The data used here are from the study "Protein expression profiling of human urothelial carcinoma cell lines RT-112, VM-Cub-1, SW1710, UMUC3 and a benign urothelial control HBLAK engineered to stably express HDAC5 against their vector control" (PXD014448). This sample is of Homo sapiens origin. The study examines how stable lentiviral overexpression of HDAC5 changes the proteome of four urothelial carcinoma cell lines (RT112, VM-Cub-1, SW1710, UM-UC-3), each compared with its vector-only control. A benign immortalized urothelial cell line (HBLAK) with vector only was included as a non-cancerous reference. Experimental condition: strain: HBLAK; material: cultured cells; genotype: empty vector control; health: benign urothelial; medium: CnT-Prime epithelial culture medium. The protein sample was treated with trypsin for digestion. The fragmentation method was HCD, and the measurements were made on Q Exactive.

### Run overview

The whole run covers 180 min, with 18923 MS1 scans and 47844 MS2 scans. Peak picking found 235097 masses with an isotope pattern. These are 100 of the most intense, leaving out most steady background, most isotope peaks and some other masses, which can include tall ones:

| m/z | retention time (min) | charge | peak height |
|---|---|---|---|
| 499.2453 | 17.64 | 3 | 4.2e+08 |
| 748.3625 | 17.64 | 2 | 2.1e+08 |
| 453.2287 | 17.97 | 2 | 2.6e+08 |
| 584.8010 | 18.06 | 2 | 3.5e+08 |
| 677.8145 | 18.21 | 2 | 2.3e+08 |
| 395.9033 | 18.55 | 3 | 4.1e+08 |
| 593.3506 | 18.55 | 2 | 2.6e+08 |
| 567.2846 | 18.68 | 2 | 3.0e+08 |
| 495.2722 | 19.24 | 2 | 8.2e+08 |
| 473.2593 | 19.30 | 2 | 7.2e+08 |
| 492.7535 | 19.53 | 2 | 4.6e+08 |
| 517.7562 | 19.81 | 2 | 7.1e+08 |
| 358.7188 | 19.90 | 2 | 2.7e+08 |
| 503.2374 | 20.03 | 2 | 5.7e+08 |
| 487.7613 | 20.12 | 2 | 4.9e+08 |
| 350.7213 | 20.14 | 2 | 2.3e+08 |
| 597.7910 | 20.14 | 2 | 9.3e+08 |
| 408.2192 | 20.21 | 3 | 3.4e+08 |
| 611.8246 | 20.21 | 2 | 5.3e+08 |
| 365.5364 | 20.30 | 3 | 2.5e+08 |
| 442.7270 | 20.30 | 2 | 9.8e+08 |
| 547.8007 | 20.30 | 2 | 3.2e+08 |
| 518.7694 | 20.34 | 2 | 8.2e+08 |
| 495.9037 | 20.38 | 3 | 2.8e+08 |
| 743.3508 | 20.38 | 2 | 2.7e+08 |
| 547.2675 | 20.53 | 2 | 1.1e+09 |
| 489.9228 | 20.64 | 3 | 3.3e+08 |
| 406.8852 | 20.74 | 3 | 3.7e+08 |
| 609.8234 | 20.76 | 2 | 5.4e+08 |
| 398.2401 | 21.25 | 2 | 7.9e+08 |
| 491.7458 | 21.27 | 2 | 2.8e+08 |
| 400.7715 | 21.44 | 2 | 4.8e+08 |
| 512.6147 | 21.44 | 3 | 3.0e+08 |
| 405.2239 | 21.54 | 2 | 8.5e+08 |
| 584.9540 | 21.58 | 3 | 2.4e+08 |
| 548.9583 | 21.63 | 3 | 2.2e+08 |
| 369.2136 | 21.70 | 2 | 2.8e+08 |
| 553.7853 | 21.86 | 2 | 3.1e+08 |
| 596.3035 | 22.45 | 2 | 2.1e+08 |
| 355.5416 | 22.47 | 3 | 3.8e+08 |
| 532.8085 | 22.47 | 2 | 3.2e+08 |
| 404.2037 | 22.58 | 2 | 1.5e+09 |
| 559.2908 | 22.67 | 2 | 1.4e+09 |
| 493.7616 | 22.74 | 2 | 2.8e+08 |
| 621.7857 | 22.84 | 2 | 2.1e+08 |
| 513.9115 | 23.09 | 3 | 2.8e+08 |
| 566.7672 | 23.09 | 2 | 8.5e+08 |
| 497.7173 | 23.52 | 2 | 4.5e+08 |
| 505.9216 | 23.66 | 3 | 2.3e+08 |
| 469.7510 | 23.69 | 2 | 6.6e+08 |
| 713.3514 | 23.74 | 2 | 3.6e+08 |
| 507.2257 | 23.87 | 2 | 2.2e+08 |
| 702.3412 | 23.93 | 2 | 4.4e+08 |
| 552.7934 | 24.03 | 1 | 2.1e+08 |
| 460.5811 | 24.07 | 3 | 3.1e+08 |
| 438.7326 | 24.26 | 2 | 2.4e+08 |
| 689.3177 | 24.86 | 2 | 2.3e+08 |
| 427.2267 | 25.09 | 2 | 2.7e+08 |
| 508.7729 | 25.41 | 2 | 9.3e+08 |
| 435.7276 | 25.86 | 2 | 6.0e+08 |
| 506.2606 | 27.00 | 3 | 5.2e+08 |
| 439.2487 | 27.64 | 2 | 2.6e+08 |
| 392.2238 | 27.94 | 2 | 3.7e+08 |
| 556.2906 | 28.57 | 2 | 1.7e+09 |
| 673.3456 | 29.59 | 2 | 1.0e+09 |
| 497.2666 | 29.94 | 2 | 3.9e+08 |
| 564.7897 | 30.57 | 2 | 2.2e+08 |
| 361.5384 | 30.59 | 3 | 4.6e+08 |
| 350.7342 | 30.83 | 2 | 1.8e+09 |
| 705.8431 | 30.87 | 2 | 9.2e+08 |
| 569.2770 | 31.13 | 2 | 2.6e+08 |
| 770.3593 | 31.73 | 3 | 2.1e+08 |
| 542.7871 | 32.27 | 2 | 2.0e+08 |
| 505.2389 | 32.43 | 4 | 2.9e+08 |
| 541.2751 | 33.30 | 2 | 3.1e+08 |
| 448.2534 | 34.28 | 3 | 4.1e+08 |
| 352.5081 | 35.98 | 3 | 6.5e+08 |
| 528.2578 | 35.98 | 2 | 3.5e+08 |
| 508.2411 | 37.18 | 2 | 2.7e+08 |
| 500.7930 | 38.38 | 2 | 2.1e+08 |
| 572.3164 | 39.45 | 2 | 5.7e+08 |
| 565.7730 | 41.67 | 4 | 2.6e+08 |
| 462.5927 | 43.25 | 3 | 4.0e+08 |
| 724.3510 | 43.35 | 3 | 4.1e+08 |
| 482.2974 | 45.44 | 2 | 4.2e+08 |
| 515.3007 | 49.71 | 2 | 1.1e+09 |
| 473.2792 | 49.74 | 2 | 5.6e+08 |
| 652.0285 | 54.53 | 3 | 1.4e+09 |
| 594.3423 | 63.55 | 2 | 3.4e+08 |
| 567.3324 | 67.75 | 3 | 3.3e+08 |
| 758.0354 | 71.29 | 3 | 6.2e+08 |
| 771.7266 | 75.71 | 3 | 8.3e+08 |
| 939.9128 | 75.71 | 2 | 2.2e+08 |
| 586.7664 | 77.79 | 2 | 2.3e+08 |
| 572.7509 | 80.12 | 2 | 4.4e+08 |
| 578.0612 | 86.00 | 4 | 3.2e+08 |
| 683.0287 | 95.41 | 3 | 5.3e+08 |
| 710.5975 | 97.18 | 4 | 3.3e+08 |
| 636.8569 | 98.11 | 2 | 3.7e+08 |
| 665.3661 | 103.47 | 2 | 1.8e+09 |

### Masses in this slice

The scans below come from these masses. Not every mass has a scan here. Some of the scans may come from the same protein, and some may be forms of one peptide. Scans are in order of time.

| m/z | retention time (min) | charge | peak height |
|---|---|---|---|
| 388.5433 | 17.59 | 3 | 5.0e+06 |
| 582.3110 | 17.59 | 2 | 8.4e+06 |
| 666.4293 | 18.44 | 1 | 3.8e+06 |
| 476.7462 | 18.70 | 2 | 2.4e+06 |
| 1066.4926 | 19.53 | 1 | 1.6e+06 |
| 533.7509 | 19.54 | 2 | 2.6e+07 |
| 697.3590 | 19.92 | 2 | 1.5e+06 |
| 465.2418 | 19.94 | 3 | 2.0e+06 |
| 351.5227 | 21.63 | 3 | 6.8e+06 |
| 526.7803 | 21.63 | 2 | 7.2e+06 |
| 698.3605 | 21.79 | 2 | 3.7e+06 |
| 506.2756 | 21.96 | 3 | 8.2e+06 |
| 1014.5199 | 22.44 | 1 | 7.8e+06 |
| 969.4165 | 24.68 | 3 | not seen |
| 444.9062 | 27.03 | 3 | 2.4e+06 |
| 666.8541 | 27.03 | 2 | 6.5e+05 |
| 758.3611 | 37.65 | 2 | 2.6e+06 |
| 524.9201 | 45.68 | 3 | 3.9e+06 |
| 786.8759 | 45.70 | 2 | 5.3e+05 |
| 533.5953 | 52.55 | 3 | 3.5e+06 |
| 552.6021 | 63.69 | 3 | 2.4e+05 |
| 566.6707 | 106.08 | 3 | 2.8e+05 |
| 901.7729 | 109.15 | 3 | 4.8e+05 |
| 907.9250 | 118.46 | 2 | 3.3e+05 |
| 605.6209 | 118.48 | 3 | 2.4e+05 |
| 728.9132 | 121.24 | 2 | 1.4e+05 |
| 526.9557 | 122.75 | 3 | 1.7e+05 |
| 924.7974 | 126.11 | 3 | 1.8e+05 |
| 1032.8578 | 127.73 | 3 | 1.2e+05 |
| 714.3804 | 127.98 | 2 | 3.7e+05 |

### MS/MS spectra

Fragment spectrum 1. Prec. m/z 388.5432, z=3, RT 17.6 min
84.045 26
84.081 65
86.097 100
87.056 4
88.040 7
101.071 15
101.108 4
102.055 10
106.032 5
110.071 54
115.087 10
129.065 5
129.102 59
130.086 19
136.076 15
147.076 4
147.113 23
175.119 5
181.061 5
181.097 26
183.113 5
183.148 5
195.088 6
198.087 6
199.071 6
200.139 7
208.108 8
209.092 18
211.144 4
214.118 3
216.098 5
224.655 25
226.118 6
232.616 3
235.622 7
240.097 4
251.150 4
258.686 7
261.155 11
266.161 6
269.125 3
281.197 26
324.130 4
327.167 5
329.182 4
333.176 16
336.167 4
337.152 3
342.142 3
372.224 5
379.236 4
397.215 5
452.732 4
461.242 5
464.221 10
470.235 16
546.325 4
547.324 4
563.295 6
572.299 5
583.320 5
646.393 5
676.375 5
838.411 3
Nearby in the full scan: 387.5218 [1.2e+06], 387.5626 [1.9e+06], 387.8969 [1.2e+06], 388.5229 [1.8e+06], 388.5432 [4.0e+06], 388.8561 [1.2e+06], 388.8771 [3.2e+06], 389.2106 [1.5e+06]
Sequence: QPQQVIHGEK
Probability: 99%
Source protein: Integrin alpha-3 (ITGA3, P26006)
Identified fragments: 147.113 y1; 333.176 y3; 470.235 y4; 235.622 y4(2+); 583.320 y5; 226.118 b2; 129.102 y1-18; 130.086 y1-17; 397.215 y7-17(2+); 461.242 y8-17(2+); 208.108 b2-18; 209.092 b2-17; 336.167 b3-18; 337.152 b3-17; 464.221 b4-18; 563.295 b5-18; 676.375 b6-18; 101.071 a1; 195.088 int(HG); 251.150 int(IH); 324.130 int(HGE); 84.045 E-18 immonium; 84.081 K-17 immonium; 86.097 L/I immonium; 101.108 K immonium; 102.055 E immonium; 110.071 H immonium

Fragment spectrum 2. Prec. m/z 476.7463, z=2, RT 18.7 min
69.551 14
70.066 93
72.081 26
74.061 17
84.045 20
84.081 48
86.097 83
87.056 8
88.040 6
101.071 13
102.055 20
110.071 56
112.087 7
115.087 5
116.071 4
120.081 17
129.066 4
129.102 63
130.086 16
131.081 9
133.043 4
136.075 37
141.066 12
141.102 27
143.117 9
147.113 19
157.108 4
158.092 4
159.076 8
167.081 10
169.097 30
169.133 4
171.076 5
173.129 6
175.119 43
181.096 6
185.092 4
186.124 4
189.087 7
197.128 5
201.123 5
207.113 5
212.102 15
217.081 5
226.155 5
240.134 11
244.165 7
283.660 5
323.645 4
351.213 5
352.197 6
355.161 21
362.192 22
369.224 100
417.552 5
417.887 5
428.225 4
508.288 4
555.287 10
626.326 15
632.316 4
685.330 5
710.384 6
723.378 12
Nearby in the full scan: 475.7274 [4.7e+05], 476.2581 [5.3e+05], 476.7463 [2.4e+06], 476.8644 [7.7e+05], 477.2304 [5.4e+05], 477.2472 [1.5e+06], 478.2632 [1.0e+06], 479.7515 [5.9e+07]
Sequence: ASAPAADPPR
Probability: 99%
Source protein: PDZ and LIM domain protein 7 (PDLIM7, Q9NR12)
Identified fragments: 175.119 y1; 369.224 y3; 555.287 y5; 626.326 y6; 723.378 y7; 362.192 y7(2+); 159.076 b2; 157.108 y1-18; 158.092 y1-17; 351.213 y3-18; 352.197 y3-17; 141.066 b2-18; 212.102 b3-18; 131.081 a2; 240.134 int(APA); 355.161 int(PAAD); 70.066 P immonium; 88.040 D immonium; 112.087 R-17 immonium

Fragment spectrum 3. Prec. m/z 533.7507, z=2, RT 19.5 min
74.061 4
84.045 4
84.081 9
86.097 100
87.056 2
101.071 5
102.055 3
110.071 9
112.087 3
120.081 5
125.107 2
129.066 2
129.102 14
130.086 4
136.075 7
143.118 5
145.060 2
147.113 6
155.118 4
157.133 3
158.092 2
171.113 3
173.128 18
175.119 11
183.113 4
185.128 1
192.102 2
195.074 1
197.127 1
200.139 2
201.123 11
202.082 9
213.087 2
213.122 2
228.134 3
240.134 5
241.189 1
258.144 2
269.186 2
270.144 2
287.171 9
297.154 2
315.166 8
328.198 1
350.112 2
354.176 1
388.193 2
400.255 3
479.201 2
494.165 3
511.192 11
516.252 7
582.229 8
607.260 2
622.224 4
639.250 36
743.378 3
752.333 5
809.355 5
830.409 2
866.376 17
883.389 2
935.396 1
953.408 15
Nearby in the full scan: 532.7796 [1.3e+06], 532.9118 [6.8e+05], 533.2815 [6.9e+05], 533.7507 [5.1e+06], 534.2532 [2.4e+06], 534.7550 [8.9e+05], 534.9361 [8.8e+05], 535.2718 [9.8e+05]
Sequence: KEGQQSSM(ox)R
Probability: 90%
Source protein: Aryl hydrocarbon receptor nuclear translocator 2 (ARNT2, Q9HBZ2) (or a close relative)
Identified fragments: 175.119 y1; 752.333 y6; 809.355 y7; 258.144 b2; 315.166 b3; 158.092 y1-17; 240.134 b2-18; 297.154 b3-18; 287.171 a3; 84.045 E-18 immonium; 84.081 K-17 immonium; 101.071 Q immonium; 102.055 E immonium; 112.087 R-17 immonium

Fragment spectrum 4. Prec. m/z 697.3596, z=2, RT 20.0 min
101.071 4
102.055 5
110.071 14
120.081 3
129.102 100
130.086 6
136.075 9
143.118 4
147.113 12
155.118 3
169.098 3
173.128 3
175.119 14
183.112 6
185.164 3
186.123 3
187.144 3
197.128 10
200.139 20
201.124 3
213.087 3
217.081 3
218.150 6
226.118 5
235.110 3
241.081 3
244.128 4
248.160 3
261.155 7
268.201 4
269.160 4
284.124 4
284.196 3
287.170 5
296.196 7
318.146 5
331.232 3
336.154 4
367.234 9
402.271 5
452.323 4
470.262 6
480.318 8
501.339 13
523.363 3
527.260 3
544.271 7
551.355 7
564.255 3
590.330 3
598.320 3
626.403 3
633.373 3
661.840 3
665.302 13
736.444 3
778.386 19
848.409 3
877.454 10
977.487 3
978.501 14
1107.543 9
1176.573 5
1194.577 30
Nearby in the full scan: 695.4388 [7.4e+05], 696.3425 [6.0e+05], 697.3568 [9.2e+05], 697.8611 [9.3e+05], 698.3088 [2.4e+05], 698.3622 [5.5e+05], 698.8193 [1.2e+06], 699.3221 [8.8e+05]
Sequence: AKSETVLTC(cam)ATGR
Probability: 99%
Source protein: Integrin alpha-3 (ITGA3, P26006)
Identified fragments: 175.119 y1; 564.255 y5; 665.302 y6; 778.386 y7; 877.454 y8; 978.501 y9; 1107.543 y10; 1194.577 y11; 661.840 y12(2+); 200.139 b2; 287.170 b3; 1176.573 y11-18; 183.112 b2-17; 269.160 b3-18; 598.320 b6-18; 102.055 E immonium

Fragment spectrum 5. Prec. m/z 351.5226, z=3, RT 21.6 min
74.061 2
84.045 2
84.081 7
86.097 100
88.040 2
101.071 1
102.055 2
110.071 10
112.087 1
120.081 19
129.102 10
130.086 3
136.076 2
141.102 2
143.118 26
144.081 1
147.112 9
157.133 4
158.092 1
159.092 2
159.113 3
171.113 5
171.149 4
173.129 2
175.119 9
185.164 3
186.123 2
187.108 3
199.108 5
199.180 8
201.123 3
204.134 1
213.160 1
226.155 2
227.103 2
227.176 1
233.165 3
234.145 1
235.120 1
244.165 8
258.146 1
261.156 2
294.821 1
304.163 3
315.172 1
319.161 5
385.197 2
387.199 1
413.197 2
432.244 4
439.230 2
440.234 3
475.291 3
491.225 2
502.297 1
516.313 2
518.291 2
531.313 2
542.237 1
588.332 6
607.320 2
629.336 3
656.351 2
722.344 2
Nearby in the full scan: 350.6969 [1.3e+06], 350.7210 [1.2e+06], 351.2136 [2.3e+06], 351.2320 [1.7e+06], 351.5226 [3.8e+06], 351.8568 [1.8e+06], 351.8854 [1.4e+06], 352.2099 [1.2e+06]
Sequence: GLPEGFAHPK
Probability: 90%
Source protein: Sulfide:quinone oxidoreductase, mitochondrial (SQOR, Q9Y6N5)
Identified fragments: 147.112 y1; 74.061 y1(2+); 244.165 y2; 656.351 y6; 294.821 y8(3+); 171.113 b2; 129.102 y1-18; 130.086 y1-17; 226.155 y2-18; 143.118 a2; 199.108 int(PE-28); 227.103 int(PE); 235.120 int(HP); 84.045 E-18 immonium; 84.081 K-17 immonium; 86.097 L/I immonium; 102.055 E immonium; 110.071 H immonium; 120.081 F immonium

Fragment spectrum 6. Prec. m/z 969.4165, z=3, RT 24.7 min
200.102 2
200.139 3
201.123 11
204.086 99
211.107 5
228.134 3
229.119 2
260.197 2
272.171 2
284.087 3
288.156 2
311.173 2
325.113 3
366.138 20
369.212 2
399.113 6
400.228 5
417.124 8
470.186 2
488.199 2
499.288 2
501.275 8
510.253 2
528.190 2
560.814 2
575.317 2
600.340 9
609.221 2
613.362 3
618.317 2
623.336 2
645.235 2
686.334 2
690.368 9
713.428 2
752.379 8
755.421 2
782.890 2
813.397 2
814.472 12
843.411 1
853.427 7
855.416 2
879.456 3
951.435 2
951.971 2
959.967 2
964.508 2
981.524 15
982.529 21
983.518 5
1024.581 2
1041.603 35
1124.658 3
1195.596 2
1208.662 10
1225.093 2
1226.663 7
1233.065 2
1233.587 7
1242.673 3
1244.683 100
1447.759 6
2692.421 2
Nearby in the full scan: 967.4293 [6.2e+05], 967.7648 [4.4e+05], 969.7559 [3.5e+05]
Sequence: N(HexNAc2Hex9)ITIVTGAPR
Probability: 90%
Source protein: Integrin alpha-3 (ITGA3, P26006)
Identified fragments: 272.171 y2; 400.228 y4; 501.275 y5; 600.340 y6; 713.428 y7; 814.472 y8; 228.134 b2; 211.107 b2-17; 311.173 b3-18; 200.139 a2; 204.086 HexNAc oxonium; 366.138 HexHexNAc oxonium; 528.190 Hex2HexNAc oxonium; 1041.603 Y0; 1244.683 Y1; 1447.759 Y2; 201.123 int(VT)

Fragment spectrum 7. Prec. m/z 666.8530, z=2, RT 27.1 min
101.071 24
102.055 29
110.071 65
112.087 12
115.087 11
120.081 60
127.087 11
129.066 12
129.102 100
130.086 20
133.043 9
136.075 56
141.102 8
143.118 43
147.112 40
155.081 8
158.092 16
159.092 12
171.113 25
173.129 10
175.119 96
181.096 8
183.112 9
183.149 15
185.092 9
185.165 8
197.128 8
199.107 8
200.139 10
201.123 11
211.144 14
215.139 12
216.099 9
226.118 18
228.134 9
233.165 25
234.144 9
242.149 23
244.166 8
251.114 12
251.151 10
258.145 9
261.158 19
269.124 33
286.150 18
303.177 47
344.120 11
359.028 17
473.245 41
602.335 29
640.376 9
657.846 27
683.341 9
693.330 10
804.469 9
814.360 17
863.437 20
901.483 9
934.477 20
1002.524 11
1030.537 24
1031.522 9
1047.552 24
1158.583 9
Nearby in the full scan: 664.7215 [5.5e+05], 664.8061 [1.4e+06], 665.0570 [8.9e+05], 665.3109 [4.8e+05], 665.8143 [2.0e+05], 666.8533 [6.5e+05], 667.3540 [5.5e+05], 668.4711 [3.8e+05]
Sequence: ERLAGLFNEQR
Probability: 99%
Source protein: Hypoxia up-regulated protein 1 (HYOU1, Q9Y4L1)
Identified fragments: 175.119 y1; 303.177 y2; 693.330 y5; 863.437 y7; 934.477 y8; 1047.552 y9; 602.335 y10(2+); 286.150 b2; 640.376 b6; 901.483 b8; 1030.537 b9; 1158.583 b10; 158.092 y1-17; 269.124 b2-17; 102.055 a1; 657.846 parent-18(2+); 242.149 int(LAG); 101.071 Q immonium; 112.087 R-17 immonium; 120.081 F immonium

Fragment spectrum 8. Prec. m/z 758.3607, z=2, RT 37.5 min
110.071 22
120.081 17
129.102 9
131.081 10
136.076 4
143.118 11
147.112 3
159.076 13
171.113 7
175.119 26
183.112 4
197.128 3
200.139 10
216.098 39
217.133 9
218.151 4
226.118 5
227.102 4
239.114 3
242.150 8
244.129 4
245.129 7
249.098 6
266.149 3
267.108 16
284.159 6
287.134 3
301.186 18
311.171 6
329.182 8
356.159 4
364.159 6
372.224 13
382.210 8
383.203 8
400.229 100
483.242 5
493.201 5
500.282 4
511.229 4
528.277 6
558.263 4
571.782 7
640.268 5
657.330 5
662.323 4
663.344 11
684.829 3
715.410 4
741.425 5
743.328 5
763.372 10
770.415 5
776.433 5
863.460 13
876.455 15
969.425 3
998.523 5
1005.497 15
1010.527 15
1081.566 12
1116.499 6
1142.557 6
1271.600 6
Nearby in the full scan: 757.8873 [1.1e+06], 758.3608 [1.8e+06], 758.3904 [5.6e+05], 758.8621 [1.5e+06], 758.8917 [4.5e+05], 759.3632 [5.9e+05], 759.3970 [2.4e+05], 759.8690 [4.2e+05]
Sequence: FPEHELTFDPQR
Probability: 90%
Source protein: Hypoxia up-regulated protein 1 (HYOU1, Q9Y4L1)
Identified fragments: 175.119 y1; 400.229 y3; 662.323 y5; 763.372 y6; 876.455 y7; 1005.497 y8; 1142.557 y9; 571.782 y9(2+); 1271.600 y10; 684.829 y11(2+); 245.129 b2; 511.229 b4; 640.268 b5; 1116.499 b9; 383.203 y3-17; 356.159 b3-18; 217.133 a2; 226.118 int(PQ); 227.102 int(PE); 239.114 int(EH-28); 249.098 int(EH-18); 267.108 int(EH); 364.159 int(PEH); 493.201 int(PEHE); 110.071 H immonium; 120.081 F immonium

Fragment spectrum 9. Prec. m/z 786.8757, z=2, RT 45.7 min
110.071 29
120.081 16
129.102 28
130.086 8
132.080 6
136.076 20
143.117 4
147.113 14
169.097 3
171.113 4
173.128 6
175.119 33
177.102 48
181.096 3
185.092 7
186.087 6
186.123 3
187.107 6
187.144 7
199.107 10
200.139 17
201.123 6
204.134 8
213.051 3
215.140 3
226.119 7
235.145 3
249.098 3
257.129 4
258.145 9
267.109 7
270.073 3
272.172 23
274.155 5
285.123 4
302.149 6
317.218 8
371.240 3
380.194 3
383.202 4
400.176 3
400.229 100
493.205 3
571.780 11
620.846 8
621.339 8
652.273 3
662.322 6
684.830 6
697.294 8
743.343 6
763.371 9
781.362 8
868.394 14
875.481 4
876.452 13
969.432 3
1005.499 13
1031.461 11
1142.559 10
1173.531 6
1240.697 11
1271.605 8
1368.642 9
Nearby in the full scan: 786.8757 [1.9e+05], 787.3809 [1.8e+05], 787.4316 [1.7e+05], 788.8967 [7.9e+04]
Relative to scan 8, the neutral mass is about 57.03 Da heavier. Recurring here: that scan's y5, y6, y7, y8, y9, y9(2+), y10 and y11(2+). Shifted by that mass: scan 8's b5 to 697.294, b9 to 1173.531.
Sequence: (cam)-FPEHELTFDPQR
Probability: 85%
Source protein: Hypoxia up-regulated protein 1 (HYOU1, Q9Y4L1)
Identified fragments: 175.119 y1; 400.229 y3; 662.322 y5; 763.371 y6; 876.452 y7; 1005.499 y8; 1142.559 y9; 571.780 y9(2+); 1271.605 y10; 1368.642 y11; 684.830 y11(2+); 302.149 b2; 697.294 b5; 1173.531 b9; 383.202 y3-17; 177.102 a1; 274.155 a2; 187.144 int(LT-28); 215.140 int(LT); 226.119 int(PQ); 249.098 int(EH-18); 267.109 int(EH); 380.194 int(HEL); 493.205 int(PEHE); 110.071 H immonium; 120.081 F immonium

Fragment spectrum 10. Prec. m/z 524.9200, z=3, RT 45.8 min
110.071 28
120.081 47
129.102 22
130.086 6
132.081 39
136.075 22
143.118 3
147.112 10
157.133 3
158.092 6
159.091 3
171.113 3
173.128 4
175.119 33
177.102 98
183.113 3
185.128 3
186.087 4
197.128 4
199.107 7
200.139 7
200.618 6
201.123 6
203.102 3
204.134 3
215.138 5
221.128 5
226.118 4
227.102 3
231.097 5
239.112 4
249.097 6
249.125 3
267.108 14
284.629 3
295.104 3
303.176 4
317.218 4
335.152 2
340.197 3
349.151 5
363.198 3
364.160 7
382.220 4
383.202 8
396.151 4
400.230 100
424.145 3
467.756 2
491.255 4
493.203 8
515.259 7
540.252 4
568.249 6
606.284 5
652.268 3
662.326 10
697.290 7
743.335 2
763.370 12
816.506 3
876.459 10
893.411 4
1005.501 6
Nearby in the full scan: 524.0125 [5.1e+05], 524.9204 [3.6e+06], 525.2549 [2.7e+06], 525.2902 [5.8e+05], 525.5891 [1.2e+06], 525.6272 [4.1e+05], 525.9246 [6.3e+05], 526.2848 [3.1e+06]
Same neutral mass as scan 9, at another charge and at about the same time. Shared peaks include scan 9's b5, y1, y3, y5, y6, y7 and y8.
Sequence: (cam)-FPEHELTFDPQR
Probability: 65%
Other contenders: FPEH(cam)ELTFDPQR, 5%
Same sequence; the site is what is uncertain.
Source protein: Hypoxia up-regulated protein 1 (HYOU1, Q9Y4L1), if the peptide is right
Identified fragments for the first candidate: 175.119 y1; 303.176 y2; 400.230 y3; 200.618 y3(2+); 515.259 y4; 662.326 y5; 763.370 y6; 876.459 y7; 1005.501 y8; 568.249 b4; 284.629 b4(2+); 697.290 b5; 349.151 b5(2+); 158.092 y1-17; 382.220 y3-18; 383.202 y3-17; 249.125 y4-18(2+); 893.411 b7-18; 177.102 a1; 540.252 a4; 197.128 int(LT-18); 199.107 int(PE-28); 215.138 int(LT); 226.118 int(PQ); 227.102 int(PE); 239.112 int(EH-28); 249.097 int(EH-18); 267.108 int(EH); 364.160 int(PEH); 396.151 int(EHE); 493.203 int(PEHE); 606.284 int(PEHEL); 110.071 H immonium; 120.081 F immonium

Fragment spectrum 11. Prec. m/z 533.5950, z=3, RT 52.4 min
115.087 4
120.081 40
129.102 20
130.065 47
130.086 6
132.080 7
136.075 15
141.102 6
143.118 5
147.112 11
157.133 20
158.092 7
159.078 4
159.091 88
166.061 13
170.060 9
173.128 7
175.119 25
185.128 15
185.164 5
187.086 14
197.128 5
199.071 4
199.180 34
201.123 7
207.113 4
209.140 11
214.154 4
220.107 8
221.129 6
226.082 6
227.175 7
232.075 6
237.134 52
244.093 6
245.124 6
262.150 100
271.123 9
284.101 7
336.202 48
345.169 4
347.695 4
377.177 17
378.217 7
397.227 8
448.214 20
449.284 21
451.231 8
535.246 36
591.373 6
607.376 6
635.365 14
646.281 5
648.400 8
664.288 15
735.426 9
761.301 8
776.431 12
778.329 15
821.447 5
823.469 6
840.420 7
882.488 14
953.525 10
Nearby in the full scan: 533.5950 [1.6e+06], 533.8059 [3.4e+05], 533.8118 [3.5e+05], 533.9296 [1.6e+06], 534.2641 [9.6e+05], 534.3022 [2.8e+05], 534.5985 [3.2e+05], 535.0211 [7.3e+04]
Sequence: VHVLWWNESADSR
Probability: 99%
Source protein: Protein NipSnap homolog 3A (NIPSNAP3A, Q9UFN0) (or a close relative)
Identified fragments: 175.119 y1; 262.150 y2; 377.177 y3; 448.214 y4; 535.246 y5; 664.288 y6; 778.329 y7; 237.134 b2; 336.202 b3; 449.284 b4; 635.365 b5; 821.447 b6; 158.092 y1-17; 245.124 y2-17; 646.281 y6-18; 761.301 y7-17; 209.140 a2; 226.082 int(NE-18); 244.093 int(NE); 159.091 W immonium

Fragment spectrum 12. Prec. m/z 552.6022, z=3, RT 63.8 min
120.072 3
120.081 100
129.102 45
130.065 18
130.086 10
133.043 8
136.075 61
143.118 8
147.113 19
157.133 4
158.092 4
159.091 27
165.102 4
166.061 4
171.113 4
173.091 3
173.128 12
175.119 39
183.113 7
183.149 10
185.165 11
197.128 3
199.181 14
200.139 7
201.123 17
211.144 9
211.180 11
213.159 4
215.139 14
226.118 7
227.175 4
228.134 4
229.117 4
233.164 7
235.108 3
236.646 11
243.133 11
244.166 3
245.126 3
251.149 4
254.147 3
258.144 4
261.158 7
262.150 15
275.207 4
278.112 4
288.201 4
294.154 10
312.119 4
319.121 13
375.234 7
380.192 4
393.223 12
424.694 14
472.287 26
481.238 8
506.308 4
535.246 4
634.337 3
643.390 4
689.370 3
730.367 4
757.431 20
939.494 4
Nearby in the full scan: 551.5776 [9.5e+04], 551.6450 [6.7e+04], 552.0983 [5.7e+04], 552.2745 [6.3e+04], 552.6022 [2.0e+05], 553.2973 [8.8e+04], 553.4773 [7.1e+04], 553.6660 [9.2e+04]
Compared with scan 11, this peptide measures about 57.02 Da heavier. Recurring here: scan 11's y1, y2 and y5. Shifted by that mass: that scan's b2 to 294.154, b3 to 393.223, b4 to 506.308.
Sequence: (cam)-VHVLWWNESADSR
Probability: 60%
Source protein: Protein NipSnap homolog 3A (NIPSNAP3A, Q9UFN0) (or a close relative), if the peptide is right
Identified fragments: 175.119 y1; 262.150 y2; 535.246 y5; 294.154 b2; 393.223 b3; 506.308 b4; 158.092 y1-17; 245.126 y2-17; 129.102 a1; 159.091 W immonium

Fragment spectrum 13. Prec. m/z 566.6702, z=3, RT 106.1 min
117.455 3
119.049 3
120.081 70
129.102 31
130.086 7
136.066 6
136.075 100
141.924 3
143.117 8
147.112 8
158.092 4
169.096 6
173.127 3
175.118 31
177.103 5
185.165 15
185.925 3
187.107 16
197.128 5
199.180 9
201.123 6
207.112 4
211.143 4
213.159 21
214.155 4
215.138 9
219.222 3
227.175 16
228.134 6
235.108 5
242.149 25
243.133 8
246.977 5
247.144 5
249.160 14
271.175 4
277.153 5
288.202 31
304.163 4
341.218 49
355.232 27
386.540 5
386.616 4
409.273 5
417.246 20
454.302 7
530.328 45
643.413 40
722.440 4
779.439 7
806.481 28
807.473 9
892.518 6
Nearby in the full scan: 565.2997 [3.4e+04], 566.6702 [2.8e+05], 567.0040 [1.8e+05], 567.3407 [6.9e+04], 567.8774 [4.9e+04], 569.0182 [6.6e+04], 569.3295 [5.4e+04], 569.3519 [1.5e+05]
Sequence: LKNLYFLYLIELR
Probability: 98%
Source protein: ERO1-like protein alpha (ERO1A, Q96HE7) (or a close relative)
Identified fragments: 175.118 y1; 288.202 y2; 417.246 y3; 530.328 y4; 643.413 y5; 806.481 y6; 779.439 b6; 892.518 b7; 158.092 y1-17; 271.175 y2-17; 199.180 int(LI-28); 215.138 int(IE-28); 227.175 int(LI); 228.134 int(NL); 243.133 int(IE); 249.160 int(LY-28); 277.153 int(LY); 120.081 F immonium; 136.075 Y immonium

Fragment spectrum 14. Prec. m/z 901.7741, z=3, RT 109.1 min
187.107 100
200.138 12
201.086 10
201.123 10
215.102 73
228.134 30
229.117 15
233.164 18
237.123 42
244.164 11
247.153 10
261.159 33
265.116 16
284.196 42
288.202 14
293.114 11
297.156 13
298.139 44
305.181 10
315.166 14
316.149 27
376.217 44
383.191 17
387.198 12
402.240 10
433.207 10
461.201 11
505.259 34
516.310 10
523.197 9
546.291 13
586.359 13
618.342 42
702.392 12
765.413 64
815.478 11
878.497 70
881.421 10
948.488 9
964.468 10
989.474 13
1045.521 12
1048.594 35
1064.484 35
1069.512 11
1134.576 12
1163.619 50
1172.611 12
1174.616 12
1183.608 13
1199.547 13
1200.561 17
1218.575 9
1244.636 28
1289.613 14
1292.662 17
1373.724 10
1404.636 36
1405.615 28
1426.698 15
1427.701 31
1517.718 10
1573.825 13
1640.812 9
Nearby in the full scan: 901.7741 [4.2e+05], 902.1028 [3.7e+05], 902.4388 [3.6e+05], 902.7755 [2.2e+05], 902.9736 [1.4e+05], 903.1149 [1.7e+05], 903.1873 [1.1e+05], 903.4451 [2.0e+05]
Sequence: DVTYEEAKQFAEEN(deam)GLLFLEASAK
Probability: 99%
Source protein: Ras-related protein Rab-14 (RAB14, P61106)
Identified fragments: 305.181 y3; 376.217 y4; 505.259 y5; 618.342 y6; 765.413 y7; 878.497 y8; 1048.594 y10; 1163.619 y11; 1292.662 y12; 948.488 y17(2+); 215.102 b2; 316.149 b3; 1064.484 b9; 200.138 y2-18; 201.123 y2-17; 298.139 b3-18; 461.201 b4-18; 187.107 a2; 201.086 int(EA); 233.164 int(LF-28); 237.123 int(TY-28); 261.159 int(LF); 265.116 int(TY); 284.196 int(GLL); 293.114 int(YE)

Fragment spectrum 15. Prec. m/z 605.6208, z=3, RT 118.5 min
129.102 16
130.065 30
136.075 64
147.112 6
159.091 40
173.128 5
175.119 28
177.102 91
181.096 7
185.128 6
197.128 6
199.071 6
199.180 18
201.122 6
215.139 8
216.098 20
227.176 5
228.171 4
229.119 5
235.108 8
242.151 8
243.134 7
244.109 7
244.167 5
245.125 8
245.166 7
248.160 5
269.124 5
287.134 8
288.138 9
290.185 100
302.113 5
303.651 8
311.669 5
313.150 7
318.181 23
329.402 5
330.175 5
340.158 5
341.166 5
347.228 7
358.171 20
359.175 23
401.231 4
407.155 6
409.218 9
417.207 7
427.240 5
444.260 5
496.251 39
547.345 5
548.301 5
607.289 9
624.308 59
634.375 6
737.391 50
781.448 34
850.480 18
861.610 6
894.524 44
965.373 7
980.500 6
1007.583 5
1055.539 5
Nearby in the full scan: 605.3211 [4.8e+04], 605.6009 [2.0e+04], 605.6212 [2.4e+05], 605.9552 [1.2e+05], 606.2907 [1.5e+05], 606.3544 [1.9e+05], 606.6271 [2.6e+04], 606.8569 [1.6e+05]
Sequence: YQDWGWEILQSFSR
Probability: 99%
Source protein: Endoplasmic reticulum mannosyl-oligosaccharide 1,2-alpha-mannosidase (MAN1B1, Q9UKM7)
Identified fragments: 175.119 y1; 409.218 y3; 496.251 y4; 624.308 y5; 737.391 y6; 850.480 y7; 407.155 b3; 965.373 b7; 245.125 y2-17; 303.651 y5-18(2+); 136.075 Y immonium; 159.091 W immonium

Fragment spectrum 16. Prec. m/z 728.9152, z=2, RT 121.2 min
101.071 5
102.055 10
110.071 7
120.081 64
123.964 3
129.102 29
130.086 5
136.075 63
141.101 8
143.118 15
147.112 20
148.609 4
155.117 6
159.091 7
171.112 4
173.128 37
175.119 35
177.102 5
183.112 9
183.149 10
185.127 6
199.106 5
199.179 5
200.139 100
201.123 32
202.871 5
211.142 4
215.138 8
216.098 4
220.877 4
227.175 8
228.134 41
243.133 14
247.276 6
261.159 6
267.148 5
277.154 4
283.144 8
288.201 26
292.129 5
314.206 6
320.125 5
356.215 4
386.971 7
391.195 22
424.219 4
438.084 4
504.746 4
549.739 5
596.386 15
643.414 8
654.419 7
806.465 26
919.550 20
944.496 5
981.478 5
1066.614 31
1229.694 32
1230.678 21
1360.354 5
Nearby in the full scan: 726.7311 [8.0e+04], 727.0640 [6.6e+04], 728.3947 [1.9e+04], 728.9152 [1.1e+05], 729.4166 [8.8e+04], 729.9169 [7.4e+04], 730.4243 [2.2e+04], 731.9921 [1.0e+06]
Compared with scan 13, this peptide measures about 241.17 Da lighter. Shared peaks include scan 13's y1, y2, y5 and y6.
Sequence: NLYFLYLIELR
Probability: 99%
Source protein: ERO1-like protein alpha (ERO1A, Q96HE7) (or a close relative)
Identified fragments: 175.119 y1; 288.201 y2; 643.414 y5; 806.465 y6; 919.550 y7; 1066.614 y8; 1229.694 y9; 228.134 b2; 391.195 b3; 200.139 a2; 199.179 int(LI-28); 215.138 int(IE-28); 227.175 int(LI); 243.133 int(IE); 261.159 int(FL); 277.154 int(LY); 356.215 int(LIE); 424.219 int(LYF); 102.055 E immonium; 120.081 F immonium; 136.075 Y immonium

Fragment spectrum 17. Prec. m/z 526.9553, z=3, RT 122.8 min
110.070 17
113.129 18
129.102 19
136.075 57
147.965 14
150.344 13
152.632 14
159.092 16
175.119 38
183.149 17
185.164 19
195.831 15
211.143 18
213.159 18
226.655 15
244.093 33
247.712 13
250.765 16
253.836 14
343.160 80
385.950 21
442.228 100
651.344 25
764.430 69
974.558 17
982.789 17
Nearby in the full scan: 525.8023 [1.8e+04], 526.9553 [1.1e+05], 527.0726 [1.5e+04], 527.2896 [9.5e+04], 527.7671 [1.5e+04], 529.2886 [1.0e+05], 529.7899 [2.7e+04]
Sequence: (cam)-DAVVYPILVEFTR
Probability: 75%
Source protein: Hypoxia up-regulated protein 1 (HYOU1, Q9Y4L1), if the peptide is right
Identified fragments: 175.119 y1; 651.344 y5; 764.430 y6; 974.558 y8; 244.093 b2; 343.160 b3; 442.228 b4; 183.149 int(PI-28); 185.164 int(LV-28); 211.143 int(PI); 213.159 int(LV); 136.075 Y immonium

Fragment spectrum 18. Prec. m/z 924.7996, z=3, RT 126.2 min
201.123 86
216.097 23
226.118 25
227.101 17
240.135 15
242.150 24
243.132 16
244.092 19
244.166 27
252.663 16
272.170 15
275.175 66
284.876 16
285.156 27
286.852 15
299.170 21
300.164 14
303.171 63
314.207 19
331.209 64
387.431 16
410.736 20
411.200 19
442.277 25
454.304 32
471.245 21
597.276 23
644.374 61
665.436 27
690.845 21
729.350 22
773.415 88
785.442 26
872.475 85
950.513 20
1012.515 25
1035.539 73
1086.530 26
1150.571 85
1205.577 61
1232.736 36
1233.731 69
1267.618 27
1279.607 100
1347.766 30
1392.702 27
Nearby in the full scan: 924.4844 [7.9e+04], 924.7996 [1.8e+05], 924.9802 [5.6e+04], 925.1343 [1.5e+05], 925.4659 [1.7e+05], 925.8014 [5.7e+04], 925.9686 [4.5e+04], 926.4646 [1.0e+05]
Sequence: (pyro)-QWIQGGKQETQLLEDYVEAIEGVR
Probability: 90%
Source protein: Endoplasmic reticulum mannosyl-oligosaccharide 1,2-alpha-mannosidase (MAN1B1, Q9UKM7)
Identified fragments: 331.209 y3; 644.374 y6; 773.415 y7; 872.475 y8; 1035.539 y9; 1150.571 y10; 1279.607 y11; 1392.702 y12; 411.200 b3; 1267.618 b11; 690.845 b12(2+); 299.170 int(IQG); 471.245 int(LLED)

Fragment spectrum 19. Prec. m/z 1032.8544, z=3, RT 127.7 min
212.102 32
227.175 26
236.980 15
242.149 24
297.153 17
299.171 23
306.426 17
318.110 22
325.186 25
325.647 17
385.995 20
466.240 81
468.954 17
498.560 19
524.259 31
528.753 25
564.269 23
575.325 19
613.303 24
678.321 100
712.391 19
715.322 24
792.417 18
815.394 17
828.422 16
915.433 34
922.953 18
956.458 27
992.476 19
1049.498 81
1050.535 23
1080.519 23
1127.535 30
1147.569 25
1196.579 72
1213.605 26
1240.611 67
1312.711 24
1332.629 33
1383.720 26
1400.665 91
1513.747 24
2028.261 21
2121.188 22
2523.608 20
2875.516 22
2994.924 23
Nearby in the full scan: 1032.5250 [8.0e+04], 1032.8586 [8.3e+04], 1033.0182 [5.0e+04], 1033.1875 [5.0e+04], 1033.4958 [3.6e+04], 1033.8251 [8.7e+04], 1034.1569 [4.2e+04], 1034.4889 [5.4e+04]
Sequence: DNDEKIVQNAIIQTIGFFGSNLPDYQR isolated at M+1
Probability: 90%
Source protein: Protein EFR3 homolog A (EFR3A, Q14156)
Identified fragments: 466.240 y3; 678.321 y5; 992.476 y8; 1049.498 y9; 1196.579 y10; 1400.665 y12; 1513.747 y13; 715.322 b6; 528.753 b9(2+); 1127.535 b10; 564.269 b10(2+); 1240.611 b11; 227.175 int(II); 242.149 int(IQ); 299.171 int(NAI); 325.186 int(NLP)

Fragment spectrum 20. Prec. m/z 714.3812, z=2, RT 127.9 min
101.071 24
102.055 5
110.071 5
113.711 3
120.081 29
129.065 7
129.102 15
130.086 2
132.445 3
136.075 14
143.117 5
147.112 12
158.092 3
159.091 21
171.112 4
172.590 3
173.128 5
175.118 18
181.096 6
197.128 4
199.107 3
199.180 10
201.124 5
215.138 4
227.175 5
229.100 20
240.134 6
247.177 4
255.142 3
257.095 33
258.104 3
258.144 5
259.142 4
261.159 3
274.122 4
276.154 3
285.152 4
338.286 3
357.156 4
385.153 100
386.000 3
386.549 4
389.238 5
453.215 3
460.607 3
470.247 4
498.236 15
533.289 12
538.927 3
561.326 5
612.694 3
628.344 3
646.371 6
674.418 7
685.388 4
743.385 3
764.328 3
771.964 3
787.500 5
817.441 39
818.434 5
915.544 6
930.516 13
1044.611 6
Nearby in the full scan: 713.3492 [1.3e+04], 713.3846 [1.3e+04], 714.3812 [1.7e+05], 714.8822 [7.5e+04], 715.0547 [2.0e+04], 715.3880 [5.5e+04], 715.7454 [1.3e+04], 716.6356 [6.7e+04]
Sequence: C(pyrocam)LQLLGNLGSLEK
Probability: 75%
Source protein: Integrator complex subunit 4 (INTS4, Q96HW7), if the peptide is right
Identified fragments: 147.112 y1; 276.154 y2; 389.238 y3; 533.289 y5; 646.371 y6; 817.441 y8; 930.516 y9; 257.095 b2; 385.153 b3; 498.236 b4; 129.102 y1-18; 130.086 y1-17; 258.144 y2-18; 743.385 y7-17; 229.100 a2; 357.156 a3; 143.117 int(LG-28); 171.112 int(LG); 173.128 int(SL-28); 199.180 int(LL-28); 201.124 int(SL); 227.175 int(LL); 101.071 Q immonium; 102.055 E immonium

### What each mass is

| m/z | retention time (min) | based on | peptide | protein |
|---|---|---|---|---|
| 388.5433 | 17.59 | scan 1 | QPQQVIHGEK | ITGA3 |
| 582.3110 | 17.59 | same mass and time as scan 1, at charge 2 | QPQQVIHGEK | ITGA3 |
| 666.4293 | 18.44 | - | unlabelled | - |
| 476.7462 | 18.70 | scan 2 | ASAPAADPPR | PDLIM7 |
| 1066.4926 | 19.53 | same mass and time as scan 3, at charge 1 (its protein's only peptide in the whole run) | KEGQQSSM(ox)R | ARNT2 (or a close relative) (rests on one peptide) |
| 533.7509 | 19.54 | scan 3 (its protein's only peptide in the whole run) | KEGQQSSM(ox)R | ARNT2 (or a close relative) (rests on one peptide) |
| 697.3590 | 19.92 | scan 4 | AKSETVLTC(cam)ATGR | ITGA3 |
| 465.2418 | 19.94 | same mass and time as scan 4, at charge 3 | AKSETVLTC(cam)ATGR | ITGA3 |
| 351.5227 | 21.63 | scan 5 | GLPEGFAHPK | SQOR |
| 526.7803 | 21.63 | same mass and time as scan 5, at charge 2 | GLPEGFAHPK | SQOR |
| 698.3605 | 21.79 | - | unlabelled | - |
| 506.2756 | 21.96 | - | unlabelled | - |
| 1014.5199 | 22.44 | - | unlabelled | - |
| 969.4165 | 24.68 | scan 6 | N(HexNAc2Hex9)ITIVTGAPR | ITGA3 |
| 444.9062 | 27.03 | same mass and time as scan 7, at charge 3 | ERLAGLFNEQR | HYOU1 |
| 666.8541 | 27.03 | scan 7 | ERLAGLFNEQR | HYOU1 |
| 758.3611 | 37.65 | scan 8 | FPEHELTFDPQR | HYOU1 |
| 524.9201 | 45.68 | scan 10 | (cam)-FPEHELTFDPQR (uncertain) | HYOU1, if the peptide is right |
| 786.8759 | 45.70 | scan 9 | (cam)-FPEHELTFDPQR | HYOU1 |
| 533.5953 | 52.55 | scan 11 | VHVLWWNESADSR | NIPSNAP3A (or a close relative) |
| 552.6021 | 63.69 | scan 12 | (cam)-VHVLWWNESADSR (uncertain) | NIPSNAP3A (or a close relative), if the peptide is right |
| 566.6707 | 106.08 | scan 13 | LKNLYFLYLIELR | ERO1A (or a close relative) |
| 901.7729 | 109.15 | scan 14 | DVTYEEAKQFAEEN(deam)GLLFLEASAK | RAB14 |
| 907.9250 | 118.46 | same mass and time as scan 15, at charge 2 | YQDWGWEILQSFSR | MAN1B1 |
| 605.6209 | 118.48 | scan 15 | YQDWGWEILQSFSR | MAN1B1 |
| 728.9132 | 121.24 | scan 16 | NLYFLYLIELR | ERO1A (or a close relative) |
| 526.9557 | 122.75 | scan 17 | (cam)-DAVVYPILVEFTR (uncertain) | HYOU1, if the peptide is right |
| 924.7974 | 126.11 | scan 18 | (pyro)-QWIQGGKQETQLLEDYVEAIEGVR | MAN1B1 |
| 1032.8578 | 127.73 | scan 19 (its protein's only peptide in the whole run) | DNDEKIVQNAIIQTIGFFGSNLPDYQR isolated at M+1 | EFR3A (rests on one peptide) |
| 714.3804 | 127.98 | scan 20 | C(pyrocam)LQLLGNLGSLEK (uncertain) | INTS4, if the peptide is right |

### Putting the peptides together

- Scans 1, 4 and 6: 3 peptides of Integrin alpha-3 (ITGA3, P26006). These scans cover residues 265-274, 412-421 and 896-908 of its 1051 residues.
- Scans 7, 8 and 9: 2 peptides of Hypoxia up-regulated protein 1 (HYOU1, Q9Y4L1). These scans cover residues 120-131 and 281-291 of its 999 residues. Scans 10 and 17 may belong here too.
- Scans 13 and 16: 2 peptides of ERO1-like protein alpha (ERO1A, Q96HE7). These scans cover residues 301-313 of its 468 residues. Each could also come from a close relative.
- Scans 15 and 18: 2 peptides of Endoplasmic reticulum mannosyl-oligosaccharide 1,2-alpha-mannosidase (MAN1B1, Q9UKM7). These scans cover residues 472-495 and 616-629 of its 699 residues.